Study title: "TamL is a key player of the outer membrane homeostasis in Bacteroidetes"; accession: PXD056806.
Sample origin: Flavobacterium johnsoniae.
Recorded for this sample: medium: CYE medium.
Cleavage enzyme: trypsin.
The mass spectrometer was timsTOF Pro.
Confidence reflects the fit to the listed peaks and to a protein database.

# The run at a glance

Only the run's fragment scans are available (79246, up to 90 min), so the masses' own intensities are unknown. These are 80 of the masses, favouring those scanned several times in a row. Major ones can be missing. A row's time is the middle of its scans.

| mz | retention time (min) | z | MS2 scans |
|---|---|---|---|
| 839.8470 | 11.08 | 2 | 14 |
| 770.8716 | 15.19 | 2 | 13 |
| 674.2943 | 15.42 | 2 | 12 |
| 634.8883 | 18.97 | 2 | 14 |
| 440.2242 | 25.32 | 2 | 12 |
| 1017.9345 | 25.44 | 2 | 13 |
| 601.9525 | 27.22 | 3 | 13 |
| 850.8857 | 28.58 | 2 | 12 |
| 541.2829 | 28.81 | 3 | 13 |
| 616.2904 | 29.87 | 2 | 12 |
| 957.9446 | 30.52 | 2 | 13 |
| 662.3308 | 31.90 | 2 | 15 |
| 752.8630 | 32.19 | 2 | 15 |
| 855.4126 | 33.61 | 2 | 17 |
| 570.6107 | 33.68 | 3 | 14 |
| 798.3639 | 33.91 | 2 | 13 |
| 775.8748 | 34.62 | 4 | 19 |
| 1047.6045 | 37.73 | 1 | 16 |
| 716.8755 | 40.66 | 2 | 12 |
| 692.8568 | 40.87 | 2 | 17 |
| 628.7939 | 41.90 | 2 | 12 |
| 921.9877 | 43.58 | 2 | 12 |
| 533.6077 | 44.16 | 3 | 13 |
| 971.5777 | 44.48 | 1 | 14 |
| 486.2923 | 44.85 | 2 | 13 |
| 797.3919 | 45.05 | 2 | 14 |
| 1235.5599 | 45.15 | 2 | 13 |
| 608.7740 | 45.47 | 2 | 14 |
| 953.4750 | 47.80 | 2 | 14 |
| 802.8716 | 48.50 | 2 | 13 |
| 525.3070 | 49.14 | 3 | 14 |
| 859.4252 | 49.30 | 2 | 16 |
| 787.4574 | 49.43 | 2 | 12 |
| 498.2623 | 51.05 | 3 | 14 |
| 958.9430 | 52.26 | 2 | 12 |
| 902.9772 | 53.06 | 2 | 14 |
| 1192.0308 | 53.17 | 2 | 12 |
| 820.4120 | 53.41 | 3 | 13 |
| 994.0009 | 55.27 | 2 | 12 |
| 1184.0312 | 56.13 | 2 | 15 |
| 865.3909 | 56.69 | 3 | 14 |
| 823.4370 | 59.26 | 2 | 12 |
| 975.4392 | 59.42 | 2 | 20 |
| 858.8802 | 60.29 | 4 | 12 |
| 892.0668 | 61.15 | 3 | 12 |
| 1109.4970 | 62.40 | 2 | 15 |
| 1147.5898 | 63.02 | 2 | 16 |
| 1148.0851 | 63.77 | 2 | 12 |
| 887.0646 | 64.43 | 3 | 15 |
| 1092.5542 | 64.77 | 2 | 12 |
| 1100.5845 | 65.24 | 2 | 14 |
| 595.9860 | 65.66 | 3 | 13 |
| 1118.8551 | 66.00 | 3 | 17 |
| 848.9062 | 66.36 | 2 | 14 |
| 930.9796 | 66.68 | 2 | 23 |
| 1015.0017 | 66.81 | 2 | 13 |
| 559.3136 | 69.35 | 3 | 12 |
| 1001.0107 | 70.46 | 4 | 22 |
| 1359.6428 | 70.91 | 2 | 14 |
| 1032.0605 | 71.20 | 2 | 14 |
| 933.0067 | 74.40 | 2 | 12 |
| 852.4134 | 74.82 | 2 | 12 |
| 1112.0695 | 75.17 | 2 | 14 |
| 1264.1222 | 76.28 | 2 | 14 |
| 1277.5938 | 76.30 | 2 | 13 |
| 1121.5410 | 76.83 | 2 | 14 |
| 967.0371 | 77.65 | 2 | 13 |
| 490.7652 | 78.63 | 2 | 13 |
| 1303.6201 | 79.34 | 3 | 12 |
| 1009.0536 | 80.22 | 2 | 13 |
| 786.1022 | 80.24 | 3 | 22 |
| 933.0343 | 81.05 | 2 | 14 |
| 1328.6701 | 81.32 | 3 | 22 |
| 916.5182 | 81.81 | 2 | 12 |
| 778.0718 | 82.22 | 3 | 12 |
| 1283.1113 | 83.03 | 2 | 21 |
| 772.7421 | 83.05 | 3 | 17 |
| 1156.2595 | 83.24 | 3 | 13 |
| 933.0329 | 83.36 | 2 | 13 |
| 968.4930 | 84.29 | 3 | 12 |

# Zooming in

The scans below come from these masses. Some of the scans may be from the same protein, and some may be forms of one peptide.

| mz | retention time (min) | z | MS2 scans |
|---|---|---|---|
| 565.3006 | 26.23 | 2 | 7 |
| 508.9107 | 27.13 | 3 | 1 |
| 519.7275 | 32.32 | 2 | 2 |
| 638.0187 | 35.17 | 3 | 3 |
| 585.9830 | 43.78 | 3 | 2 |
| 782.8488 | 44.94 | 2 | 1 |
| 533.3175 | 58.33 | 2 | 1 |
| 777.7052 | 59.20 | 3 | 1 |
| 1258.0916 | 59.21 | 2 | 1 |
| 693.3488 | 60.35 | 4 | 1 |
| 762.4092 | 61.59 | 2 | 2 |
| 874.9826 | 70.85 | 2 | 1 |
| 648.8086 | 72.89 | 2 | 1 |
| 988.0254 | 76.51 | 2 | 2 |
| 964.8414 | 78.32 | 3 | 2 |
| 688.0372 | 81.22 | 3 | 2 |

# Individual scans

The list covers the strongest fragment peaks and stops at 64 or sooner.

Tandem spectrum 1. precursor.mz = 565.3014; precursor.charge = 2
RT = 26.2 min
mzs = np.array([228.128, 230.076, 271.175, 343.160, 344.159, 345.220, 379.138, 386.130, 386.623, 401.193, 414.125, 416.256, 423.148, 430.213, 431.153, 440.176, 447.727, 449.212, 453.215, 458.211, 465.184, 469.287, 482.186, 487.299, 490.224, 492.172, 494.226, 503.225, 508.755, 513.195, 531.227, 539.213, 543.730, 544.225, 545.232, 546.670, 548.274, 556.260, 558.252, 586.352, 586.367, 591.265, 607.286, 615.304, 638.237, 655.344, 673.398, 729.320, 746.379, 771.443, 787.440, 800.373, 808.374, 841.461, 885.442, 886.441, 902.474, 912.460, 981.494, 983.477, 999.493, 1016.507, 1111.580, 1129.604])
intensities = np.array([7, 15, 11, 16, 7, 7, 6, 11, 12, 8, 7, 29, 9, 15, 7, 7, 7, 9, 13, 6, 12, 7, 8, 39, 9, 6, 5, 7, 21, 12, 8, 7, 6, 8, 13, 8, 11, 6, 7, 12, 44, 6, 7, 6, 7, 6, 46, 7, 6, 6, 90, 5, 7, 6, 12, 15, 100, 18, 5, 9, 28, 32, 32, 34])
Peak labels: y3 345.220, y4 416.256, y5 487.299, y6 586.367, y7 673.398, y8 787.440, y9 902.474, y10 1016.507, y10++ 508.755, b3 343.160, y2-NH3 271.175, y9-NH3 885.442, y10-NH3 999.493, b4-NH3 440.176, internal-ND 230.076, internal-NDNS 431.153
Suggested sequence: INDNSVAAGIR
Probability: 0.99
Alternatives: none in contention
From: TonB-dependent receptor (Fjoh_2466, A5FH32)

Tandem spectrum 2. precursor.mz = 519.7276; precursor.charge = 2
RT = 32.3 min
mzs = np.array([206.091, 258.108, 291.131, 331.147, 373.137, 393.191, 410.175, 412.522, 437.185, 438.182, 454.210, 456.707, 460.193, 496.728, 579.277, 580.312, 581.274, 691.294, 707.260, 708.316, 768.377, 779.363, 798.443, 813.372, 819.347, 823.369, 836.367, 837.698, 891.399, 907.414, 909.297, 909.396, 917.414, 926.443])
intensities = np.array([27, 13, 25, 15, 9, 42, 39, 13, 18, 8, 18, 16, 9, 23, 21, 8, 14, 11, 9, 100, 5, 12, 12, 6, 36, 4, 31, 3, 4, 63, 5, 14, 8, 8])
Peak labels: y3 393.191, y4 579.277, y5 708.316, y6 836.367, y7 907.414, y7++ 454.210, b3 331.147, b4 460.193, y5-NH3 691.294, y6-NH3 819.347, y6-NH3++ 410.175, internal-QE 258.108
Suggested sequence: MAQEWSMR
Probability: 0.99
Alternatives: none in contention
From: DNA gyrase subunit A (gyrA, A5FGR8)

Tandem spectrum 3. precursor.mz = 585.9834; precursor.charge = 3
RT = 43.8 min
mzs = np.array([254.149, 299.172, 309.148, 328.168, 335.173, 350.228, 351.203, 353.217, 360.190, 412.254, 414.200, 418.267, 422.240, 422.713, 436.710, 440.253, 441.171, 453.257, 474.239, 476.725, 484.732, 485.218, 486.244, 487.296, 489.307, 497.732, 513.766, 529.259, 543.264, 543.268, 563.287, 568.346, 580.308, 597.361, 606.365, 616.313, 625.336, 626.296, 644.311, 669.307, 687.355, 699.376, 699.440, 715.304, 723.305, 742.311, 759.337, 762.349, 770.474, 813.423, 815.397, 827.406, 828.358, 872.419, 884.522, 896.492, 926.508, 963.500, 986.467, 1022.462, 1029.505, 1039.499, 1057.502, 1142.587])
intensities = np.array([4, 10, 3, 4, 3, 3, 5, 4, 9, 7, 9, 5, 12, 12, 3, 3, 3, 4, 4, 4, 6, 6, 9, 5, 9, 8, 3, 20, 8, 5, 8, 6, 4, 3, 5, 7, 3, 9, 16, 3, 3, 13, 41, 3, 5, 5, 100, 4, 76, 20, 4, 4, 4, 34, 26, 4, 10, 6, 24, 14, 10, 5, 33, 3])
Peak labels: y4 418.267, y5 489.307, y7 699.440, y7++ 350.228, y8 770.474, y9 884.522, b5 486.244, b6 543.264, b7 644.311, b8 759.337, b9 872.419, b9++ 436.710, b10 986.467, b11 1057.502, b11++ 529.259, y6-H2O 568.346, b7-H2O 626.296, b8-NH3 742.311, b10-H2O++ 484.732, b10-NH3++ 485.218, b11-H2O 1039.499, a7 616.313, a11 1029.505, parent-NH3+++ 580.308, internal-LNA 299.172, internal-AIPA 353.217, internal-LNAI 412.254, internal-DLNA 414.200, internal-PAASI 440.253
Suggested sequence: GRGNTGTDLNAIPAASIK
Probability: 0.99
Alternatives: none in contention
From: TonB-dependent receptor (Fjoh_2466, A5FH32)
Probable second peptide in the scan: M[Oxidation]VLNPDVNVR (2+), giving b4 474.239, y4 487.296, y6 699.376, y7 813.423, y8 926.508

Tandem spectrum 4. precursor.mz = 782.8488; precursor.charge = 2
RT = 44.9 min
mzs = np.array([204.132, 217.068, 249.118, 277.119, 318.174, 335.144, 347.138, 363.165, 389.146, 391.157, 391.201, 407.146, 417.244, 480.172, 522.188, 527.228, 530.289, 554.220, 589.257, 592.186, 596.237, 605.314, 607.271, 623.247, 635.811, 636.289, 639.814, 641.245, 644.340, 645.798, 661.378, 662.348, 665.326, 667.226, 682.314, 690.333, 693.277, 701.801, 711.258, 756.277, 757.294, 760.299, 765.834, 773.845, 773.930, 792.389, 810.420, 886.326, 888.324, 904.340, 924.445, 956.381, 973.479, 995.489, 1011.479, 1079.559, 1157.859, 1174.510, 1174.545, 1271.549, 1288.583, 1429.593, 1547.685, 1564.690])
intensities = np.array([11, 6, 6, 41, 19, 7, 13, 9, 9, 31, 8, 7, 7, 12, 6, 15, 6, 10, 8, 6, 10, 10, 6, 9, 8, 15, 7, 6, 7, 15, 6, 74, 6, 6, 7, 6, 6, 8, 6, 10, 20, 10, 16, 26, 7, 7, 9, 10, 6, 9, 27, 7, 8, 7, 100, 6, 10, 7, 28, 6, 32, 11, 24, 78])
Peak labels: y2 204.132, y3 318.174, y4 417.244, y6 605.314, y7 662.348, y9 924.445, y10 1011.479, y11 1174.545, y12 1288.583, b2 277.119, b3 391.157, b4 554.220, b5 641.245, b6 756.277, y7-H2O 644.340, y8-NH3 792.389, y12-NH3 1271.549, y12-NH3++ 636.289, b5-H2O 623.247, b7-NH3 886.326, a2 249.118, a3 363.165, parent-H2O++ 773.845, parent 1564.690, internal-NYSD 480.172
Suggested sequence: FENYSDFGSTVNGK
Probability: 0.99
Alternatives: none in contention
From: TonB-dependent receptor (Fjoh_2466, A5FH32)

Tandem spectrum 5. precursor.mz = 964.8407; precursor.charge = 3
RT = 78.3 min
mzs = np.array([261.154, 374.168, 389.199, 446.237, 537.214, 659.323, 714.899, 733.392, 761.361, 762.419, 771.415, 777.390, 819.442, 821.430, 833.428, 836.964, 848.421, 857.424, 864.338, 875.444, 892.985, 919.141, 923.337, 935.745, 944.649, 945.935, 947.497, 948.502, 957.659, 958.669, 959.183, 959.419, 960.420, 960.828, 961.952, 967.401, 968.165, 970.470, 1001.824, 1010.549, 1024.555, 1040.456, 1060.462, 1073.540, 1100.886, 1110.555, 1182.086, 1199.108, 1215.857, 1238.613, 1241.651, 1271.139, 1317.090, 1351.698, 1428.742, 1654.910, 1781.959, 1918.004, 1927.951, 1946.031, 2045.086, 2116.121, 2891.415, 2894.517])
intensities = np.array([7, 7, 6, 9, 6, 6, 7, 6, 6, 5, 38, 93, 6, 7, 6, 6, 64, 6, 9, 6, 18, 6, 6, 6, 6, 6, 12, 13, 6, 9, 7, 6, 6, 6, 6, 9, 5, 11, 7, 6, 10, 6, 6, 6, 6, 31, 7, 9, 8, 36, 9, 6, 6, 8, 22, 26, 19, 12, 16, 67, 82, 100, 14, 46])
Peak labels: y2 261.154, y4 446.237, y7 777.390, y7++ 389.199, y8 848.421, y9 947.497, y10 1110.555, y11 1238.613, y12 1351.698, b10 1073.540, b13 1428.742, b14++ 771.415, b15 1654.910, b17 1946.031, b18 2045.086, b19 2116.121, b14-H2O++ 762.419, b15-NH3++ 819.442, parent-NH3+++ 959.183, internal-TQSG 374.168, y9 13C 948.502
Suggested sequence: EVTTQSGKIEINQLLQYVAPSFNANK
Probability: 0.90
Alternatives: none in contention
From: TonB-dependent receptor (Fjoh_2466, A5FH32)

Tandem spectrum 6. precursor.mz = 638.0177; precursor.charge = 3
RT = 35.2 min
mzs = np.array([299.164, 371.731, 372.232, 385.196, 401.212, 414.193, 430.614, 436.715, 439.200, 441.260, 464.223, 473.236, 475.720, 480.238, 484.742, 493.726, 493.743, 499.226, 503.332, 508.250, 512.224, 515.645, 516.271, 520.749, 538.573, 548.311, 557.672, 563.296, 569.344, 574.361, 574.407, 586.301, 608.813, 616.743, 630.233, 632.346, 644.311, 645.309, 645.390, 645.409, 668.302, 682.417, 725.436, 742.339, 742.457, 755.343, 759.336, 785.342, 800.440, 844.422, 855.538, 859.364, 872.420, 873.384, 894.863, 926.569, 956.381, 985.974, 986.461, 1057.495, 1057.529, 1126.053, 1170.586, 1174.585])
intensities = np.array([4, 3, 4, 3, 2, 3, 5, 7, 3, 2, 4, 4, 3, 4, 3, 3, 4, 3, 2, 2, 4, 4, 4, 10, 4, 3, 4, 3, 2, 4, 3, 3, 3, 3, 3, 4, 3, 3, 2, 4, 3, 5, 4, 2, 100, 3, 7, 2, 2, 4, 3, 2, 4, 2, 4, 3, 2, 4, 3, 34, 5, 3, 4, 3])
Compared with scan 3, the neutral mass is about 156.10 Da heavier. Recurring here: that scan's b7, b8, b9, b9++, b10 and b11. Moved by the same mass: scan 3's y4 to 574.361 (y5 here), y5 to 645.409 (y6 here), y7 to 855.538 (y8 here), y8 to 926.569 (y9 here).
Peak labels: y4 503.332, y5 574.361, y6 645.409, y7 742.457, y7++ 371.731, y8 855.538, y9 926.569, b4 385.196, b7 644.311, b8 759.336, b9 872.420, b9++ 436.715, b10 986.461, b10++ 493.743, b11 1057.495, b12 1170.586, y7-NH3 725.436, b11-NH3++ 520.749, a9 844.422, parent-NH3+++ 632.346
Suggested sequence: GRGNTGTDLNAIPAASIKR
Probability: 0.99
Alternatives: none in contention
From: TonB-dependent receptor (Fjoh_2466, A5FH32)

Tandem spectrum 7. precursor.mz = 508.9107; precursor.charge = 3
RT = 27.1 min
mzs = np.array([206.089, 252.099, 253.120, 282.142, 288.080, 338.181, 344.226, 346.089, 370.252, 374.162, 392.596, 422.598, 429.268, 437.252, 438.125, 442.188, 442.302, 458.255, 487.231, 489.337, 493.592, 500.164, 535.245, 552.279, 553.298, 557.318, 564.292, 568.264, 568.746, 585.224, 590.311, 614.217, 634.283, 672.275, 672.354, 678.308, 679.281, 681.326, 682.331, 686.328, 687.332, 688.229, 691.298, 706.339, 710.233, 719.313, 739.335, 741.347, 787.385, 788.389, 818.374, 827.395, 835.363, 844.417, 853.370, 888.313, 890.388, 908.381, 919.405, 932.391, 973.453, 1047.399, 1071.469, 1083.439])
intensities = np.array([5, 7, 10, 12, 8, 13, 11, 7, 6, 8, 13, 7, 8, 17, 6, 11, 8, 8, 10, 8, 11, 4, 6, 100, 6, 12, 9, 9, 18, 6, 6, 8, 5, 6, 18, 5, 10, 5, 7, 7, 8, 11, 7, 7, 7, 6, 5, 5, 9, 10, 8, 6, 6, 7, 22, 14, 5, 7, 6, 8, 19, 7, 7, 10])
Peak labels: y2 338.181, y3 437.252, y4 552.279, y5 681.326, y7 853.370, y9 1083.439, b4 442.302, b6 672.354, b7 787.385, b8 844.417, b9 973.453, b9++ 487.231, y4-NH3 535.245, y7-H2O 835.363, b10-NH3 1071.469, internal-DDD 346.089
Suggested sequence: TKLVDDDGEDVYR
Probability: 0.99
Alternatives: none in contention
From: DNA gyrase subunit A (gyrA, A5FGR8)

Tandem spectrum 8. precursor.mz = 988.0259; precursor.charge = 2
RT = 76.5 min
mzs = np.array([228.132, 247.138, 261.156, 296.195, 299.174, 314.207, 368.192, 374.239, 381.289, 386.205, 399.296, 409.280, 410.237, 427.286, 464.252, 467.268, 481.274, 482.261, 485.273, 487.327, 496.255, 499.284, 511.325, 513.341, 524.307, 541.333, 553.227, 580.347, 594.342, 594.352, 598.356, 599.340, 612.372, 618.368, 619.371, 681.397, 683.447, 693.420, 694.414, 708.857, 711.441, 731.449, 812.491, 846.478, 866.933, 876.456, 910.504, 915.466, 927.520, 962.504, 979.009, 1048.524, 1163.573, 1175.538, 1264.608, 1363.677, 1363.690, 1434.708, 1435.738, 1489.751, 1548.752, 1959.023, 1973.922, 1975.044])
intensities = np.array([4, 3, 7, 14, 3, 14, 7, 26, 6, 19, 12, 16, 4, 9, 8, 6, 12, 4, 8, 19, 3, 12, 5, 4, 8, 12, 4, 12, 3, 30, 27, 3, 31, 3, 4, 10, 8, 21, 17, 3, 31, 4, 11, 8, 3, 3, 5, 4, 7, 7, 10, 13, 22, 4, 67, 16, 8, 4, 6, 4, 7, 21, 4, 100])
Peak labels: y2 261.156, y3 374.239, y4 487.327, y5 618.368, y6 731.449, y7 846.478, y9 1048.524, y10 1163.573, y11 1264.608, y12 1363.677, y13 1434.708, y14 1548.752, b3 314.207, b4 427.286, b5 541.333, b6 612.372, b7 711.441, b8 812.491, b9 927.520, y13-H2O++ 708.857, b3-H2O 296.195, b4-H2O 409.280, b5-NH3 524.307, b6-H2O 594.352, b7-H2O 693.420, b7-NH3 694.414, b9-NH3 910.504, a4 399.296, a5 513.341, a7 683.447, parent-H2O++ 979.009, parent 1975.044, internal-IN 228.132, internal-SINA 386.205
Suggested sequence: LISINAVTDSDDLMIINK
Probability: 0.99
Alternatives: none in contention
From: DNA gyrase subunit A (gyrA, A5FGR8)

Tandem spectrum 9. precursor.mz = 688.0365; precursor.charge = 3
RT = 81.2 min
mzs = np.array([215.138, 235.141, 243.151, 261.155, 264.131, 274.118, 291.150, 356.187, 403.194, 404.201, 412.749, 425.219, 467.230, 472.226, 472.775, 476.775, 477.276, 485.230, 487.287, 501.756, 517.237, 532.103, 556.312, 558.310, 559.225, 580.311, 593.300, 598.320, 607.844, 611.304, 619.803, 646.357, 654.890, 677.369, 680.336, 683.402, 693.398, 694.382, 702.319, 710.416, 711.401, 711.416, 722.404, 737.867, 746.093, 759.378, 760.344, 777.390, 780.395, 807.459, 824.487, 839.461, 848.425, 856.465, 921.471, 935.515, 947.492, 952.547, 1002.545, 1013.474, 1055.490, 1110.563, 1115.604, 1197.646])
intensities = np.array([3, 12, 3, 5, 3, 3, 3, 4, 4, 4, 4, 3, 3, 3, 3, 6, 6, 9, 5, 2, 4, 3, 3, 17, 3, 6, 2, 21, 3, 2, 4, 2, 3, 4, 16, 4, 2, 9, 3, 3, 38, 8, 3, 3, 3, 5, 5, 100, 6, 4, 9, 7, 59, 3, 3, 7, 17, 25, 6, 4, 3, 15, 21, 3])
Compared with scan 5, the neutral mass is about 830.41 Da lighter. Recurring here: that scan's y2, y7, y8, y9 and y10. Moved by the same mass: scan 5's b13 to 598.320 (b5 here), b15 to 824.487 (b7 here), b17 to 1115.604 (b9 here).
Peak labels: y2 261.155, y5 593.300, y6 680.336, y7 777.390, y8 848.425, y9 947.492, y10 1110.563, b5 598.320, b6 711.401, b7 824.487, b8 952.547, b9 1115.604, y7-H2O 759.378, y11-NH3++ 611.304, b5-H2O 580.311, b6-H2O 693.398, b6-NH3 694.382, b7-NH3 807.459, b8-NH3 935.515, b10-NH3 1197.646, a2 215.138, internal-PSFNA 517.237
Suggested sequence: IEINQLLQYVAPSFNANK
Probability: 0.99
Alternatives: none in contention
From: TonB-dependent receptor (Fjoh_2466, A5FH32)

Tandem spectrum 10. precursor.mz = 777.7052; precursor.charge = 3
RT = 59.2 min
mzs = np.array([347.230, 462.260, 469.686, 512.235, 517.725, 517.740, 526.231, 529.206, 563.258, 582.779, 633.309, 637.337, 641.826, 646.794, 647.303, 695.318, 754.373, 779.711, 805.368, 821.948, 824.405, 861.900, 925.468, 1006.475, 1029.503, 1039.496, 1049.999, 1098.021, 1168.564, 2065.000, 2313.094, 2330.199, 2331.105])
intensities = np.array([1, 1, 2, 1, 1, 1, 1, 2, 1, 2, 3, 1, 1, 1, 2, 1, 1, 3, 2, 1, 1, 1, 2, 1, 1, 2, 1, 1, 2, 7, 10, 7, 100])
Peak labels: y3 347.230, y4 462.260, y7 824.405, y8 925.468, y9 1039.496, y19 2065.000, b4 529.206, b9++ 469.686, b10++ 526.231, b11++ 582.779, b12++ 646.794, b16++ 861.900, b13-NH3++ 695.318, parent 2331.105
Suggested sequence: HEFDAGGHSLLQNTTNFDISK
Probability: 0.99
Alternatives: none in contention
From: TonB-dependent receptor (Fjoh_2466, A5FH32)

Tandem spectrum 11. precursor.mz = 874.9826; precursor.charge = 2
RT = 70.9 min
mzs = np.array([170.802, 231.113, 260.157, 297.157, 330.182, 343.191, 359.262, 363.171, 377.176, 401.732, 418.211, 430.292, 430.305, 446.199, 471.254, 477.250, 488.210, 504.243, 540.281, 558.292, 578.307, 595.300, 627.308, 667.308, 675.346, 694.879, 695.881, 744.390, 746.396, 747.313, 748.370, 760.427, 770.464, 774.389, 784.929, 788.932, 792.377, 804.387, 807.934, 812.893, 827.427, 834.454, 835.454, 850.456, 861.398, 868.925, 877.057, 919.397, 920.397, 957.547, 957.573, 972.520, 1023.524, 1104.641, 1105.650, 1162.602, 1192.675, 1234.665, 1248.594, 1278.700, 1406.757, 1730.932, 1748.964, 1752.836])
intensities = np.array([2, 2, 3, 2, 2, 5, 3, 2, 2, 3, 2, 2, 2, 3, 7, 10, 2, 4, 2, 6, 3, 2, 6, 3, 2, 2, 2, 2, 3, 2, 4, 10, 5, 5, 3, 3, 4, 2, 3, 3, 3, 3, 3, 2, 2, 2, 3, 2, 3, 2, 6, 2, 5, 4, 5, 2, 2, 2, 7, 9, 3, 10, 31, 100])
Peak labels: y3 359.262, y4 430.305, y9 957.573, y10 1104.641, y12 1278.700, y13 1406.757, y14++ 760.427, b3 343.191, b4 471.254, b5 558.292, b7 792.377, y13-H2O++ 694.879, b5-H2O 540.281, b6-H2O 627.308, b7-H2O 774.389, b8-H2O 861.398, y10 13C 1105.650
Suggested sequence: TQLQSSFSVNNIALVK
Probability: 0.99
Alternatives: none in contention
From: DNA gyrase subunit A (gyrA, A5FGR8)

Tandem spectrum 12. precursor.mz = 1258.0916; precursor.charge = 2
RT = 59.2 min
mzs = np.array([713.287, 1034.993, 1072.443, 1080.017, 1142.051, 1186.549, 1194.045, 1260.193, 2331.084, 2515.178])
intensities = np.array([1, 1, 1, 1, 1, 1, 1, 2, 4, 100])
Peak labels: y21 2331.084, b6 713.287, parent 2515.178
Suggested sequence: SPHEFDAGGHSLLQNTTNFDISK
Probability: 0.60
Alternatives: another sequence or form (0.40)
From: TonB-dependent receptor (Fjoh_2466, A5FH32), if the peptide is right

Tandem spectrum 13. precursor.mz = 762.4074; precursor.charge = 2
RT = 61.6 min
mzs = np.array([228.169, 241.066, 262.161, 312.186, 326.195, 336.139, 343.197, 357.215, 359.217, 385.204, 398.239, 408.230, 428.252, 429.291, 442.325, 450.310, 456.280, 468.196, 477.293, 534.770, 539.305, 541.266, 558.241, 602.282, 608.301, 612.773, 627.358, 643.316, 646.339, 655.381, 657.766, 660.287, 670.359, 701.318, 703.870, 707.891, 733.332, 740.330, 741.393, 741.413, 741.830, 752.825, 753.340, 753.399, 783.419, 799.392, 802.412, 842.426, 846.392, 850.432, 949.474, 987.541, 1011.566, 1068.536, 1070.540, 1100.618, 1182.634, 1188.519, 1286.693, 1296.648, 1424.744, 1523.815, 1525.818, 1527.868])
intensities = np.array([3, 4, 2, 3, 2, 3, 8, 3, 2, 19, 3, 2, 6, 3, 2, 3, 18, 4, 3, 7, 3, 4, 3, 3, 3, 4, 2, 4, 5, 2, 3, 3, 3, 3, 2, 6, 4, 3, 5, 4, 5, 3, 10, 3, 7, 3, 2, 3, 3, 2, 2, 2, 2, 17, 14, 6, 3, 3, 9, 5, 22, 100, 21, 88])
Peak labels: y5 627.358, y6 741.393, y9 1068.536, y9++ 534.770, y11 1296.648, y12 1424.744, b2 228.169, b3 343.197, b4 456.280, b7 783.419, y12-H2O++ 703.870, parent-H2O++ 753.399, parent 1523.815
Suggested sequence: VKDLPTENVFSFK
Probability: 0.99
Alternatives: none in contention
From: Phosphate ABC transporter substrate-binding protein, PhoT family (SAMN05444388_1118, A0A1M7ESP7)

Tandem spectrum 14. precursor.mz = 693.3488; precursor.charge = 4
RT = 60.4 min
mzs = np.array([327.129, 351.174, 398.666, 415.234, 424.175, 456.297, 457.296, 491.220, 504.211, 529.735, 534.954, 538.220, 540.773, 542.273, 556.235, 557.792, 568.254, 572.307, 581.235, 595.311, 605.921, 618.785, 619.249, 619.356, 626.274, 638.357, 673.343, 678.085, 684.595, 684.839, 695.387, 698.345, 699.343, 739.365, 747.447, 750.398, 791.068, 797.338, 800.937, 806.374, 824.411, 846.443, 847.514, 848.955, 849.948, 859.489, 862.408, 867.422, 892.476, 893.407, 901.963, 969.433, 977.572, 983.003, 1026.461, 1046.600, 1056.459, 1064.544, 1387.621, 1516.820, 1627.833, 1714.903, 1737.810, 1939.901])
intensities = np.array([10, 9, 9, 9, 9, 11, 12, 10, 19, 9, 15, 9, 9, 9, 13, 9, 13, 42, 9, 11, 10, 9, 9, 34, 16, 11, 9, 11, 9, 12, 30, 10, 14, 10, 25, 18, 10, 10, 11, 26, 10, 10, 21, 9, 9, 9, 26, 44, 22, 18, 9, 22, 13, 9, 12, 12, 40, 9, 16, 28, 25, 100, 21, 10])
Peak labels: y4 456.297, y5 619.356, y6 747.447, y9 1046.600, y13 1516.820, y15 1714.903, y15+++ 572.307, y17++ 983.003, y18++ 1064.544, y20+++ 791.068, y22+++ 867.422, b7 806.374, b8 969.433, b9 1056.459, y13-NH3++ 750.398, y15-H2O++ 848.955, y16-H2O++ 892.476, b6-NH3 626.274, b10-H2O++ 568.254, b11-H2O++ 618.785, b14-H2O++ 797.338, internal-PTQND 556.235
Suggested sequence: GLNDDKYYSPTQNDLAEVKYPLAR
Probability: 0.90
Alternatives: none in contention
From: Phosphate ABC transporter substrate-binding protein, PhoT family (SAMN05444388_1118, A0A1M7ESP7)

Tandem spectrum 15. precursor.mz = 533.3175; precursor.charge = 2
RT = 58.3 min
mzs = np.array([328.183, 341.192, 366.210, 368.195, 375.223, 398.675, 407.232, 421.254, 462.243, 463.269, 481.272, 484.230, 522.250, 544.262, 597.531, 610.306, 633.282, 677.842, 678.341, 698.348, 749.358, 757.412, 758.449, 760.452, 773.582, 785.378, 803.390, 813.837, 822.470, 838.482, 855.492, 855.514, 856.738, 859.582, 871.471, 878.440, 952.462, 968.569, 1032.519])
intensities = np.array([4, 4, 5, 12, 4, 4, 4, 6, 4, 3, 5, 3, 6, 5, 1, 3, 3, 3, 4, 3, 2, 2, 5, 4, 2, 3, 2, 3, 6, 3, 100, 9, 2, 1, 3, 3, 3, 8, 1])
Peak labels: y3 375.223, y7 758.449, y8 855.492, y9 968.569, y8-NH3 838.482, internal-PGVN 368.195
Suggested sequence: PLPGVNIVEK
Probability: 0.40
Alternatives: another sequence or form (0.60)
From: TonB-dependent receptor (Fjoh_2466, A5FH32), if the peptide is right

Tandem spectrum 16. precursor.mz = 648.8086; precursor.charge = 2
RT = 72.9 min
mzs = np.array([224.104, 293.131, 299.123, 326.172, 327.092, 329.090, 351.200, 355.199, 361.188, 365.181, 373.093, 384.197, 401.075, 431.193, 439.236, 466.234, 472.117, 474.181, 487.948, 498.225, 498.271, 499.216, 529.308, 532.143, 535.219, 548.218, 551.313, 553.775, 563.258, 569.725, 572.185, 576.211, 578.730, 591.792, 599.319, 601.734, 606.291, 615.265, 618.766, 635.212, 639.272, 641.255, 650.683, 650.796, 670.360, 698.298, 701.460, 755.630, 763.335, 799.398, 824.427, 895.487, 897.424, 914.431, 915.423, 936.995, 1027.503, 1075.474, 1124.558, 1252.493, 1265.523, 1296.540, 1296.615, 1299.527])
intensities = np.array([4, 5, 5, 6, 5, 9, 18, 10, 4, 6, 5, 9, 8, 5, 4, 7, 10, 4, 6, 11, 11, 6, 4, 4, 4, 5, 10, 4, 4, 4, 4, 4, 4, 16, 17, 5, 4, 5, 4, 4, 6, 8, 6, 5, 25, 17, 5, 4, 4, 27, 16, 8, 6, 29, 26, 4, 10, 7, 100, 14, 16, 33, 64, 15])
Peak labels: y3 351.200, y4 498.271, y5 599.319, y6 670.360, y7 799.398, y8 914.431, y9 1027.503, y10 1124.558, b5 498.225, b7 698.298, y10-H2O++ 553.775, b4-H2O 365.181, b10-H2O 1075.474, parent 1296.615, internal-PLD 326.172
Suggested sequence: N[Deamidated]GPLDEATFFGK
Probability: 0.95
Alternatives: none in contention
From: TonB-dependent receptor (Fjoh_2466, A5FH32)

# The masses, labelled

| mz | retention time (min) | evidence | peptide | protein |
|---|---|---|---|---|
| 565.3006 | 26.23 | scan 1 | INDNSVAAGIR | TonB-dependent receptor (A5FH32) |
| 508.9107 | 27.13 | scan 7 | TKLVDDDGEDVYR | gyrA |
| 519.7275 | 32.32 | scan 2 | MAQEWSMR | gyrA |
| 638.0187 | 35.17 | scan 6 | GRGNTGTDLNAIPAASIKR | TonB-dependent receptor (A5FH32) |
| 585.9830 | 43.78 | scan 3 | GRGNTGTDLNAIPAASIK | TonB-dependent receptor (A5FH32) |
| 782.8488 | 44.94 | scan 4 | FENYSDFGSTVNGK | TonB-dependent receptor (A5FH32) |
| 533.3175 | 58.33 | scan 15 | PLPGVNIVEK (only a guess) | TonB-dependent receptor (A5FH32), if the peptide is right |
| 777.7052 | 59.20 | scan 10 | HEFDAGGHSLLQNTTNFDISK | TonB-dependent receptor (A5FH32) |
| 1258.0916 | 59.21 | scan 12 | SPHEFDAGGHSLLQNTTNFDISK (uncertain) | TonB-dependent receptor (A5FH32), if the peptide is right |
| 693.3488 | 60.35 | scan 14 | GLNDDKYYSPTQNDLAEVKYPLAR | Phosphate ABC transporter substrate-binding protein, PhoT family (A0A1M7ESP7) |
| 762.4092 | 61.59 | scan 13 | VKDLPTENVFSFK | Phosphate ABC transporter substrate-binding protein, PhoT family (A0A1M7ESP7) |
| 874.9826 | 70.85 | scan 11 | TQLQSSFSVNNIALVK | gyrA |
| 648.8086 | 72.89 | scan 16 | N[Deamidated]GPLDEATFFGK | TonB-dependent receptor (A5FH32) |
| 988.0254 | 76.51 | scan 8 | LISINAVTDSDDLMIINK | gyrA |
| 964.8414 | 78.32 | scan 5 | EVTTQSGKIEINQLLQYVAPSFNANK | TonB-dependent receptor (A5FH32) |
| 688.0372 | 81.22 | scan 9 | IEINQLLQYVAPSFNANK | TonB-dependent receptor (A5FH32) |

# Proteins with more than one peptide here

- Scans 1, 3, 4, 5, 6, 9, 10 and 16: 8 peptides of TonB-dependent receptor (Fjoh_2466, A5FH32). These scans cover residues 125-150, 195-213, 399-409, 447-467, 583-596 and 759-770 of its 887 residues. Scans 12 and 15 may belong here too.
- Scans 2, 7, 8 and 11: 4 peptides of DNA gyrase subunit A (gyrA, A5FGR8). These scans cover residues 91-98, 321-336, 729-741 and 762-779 of its 879 residues.
- Scans 13 and 14: 2 peptides of Phosphate ABC transporter substrate-binding protein, PhoT family (SAMN05444388_1118, A0A1M7ESP7). These scans cover residues 171-183 and 228-251 of its 307 residues.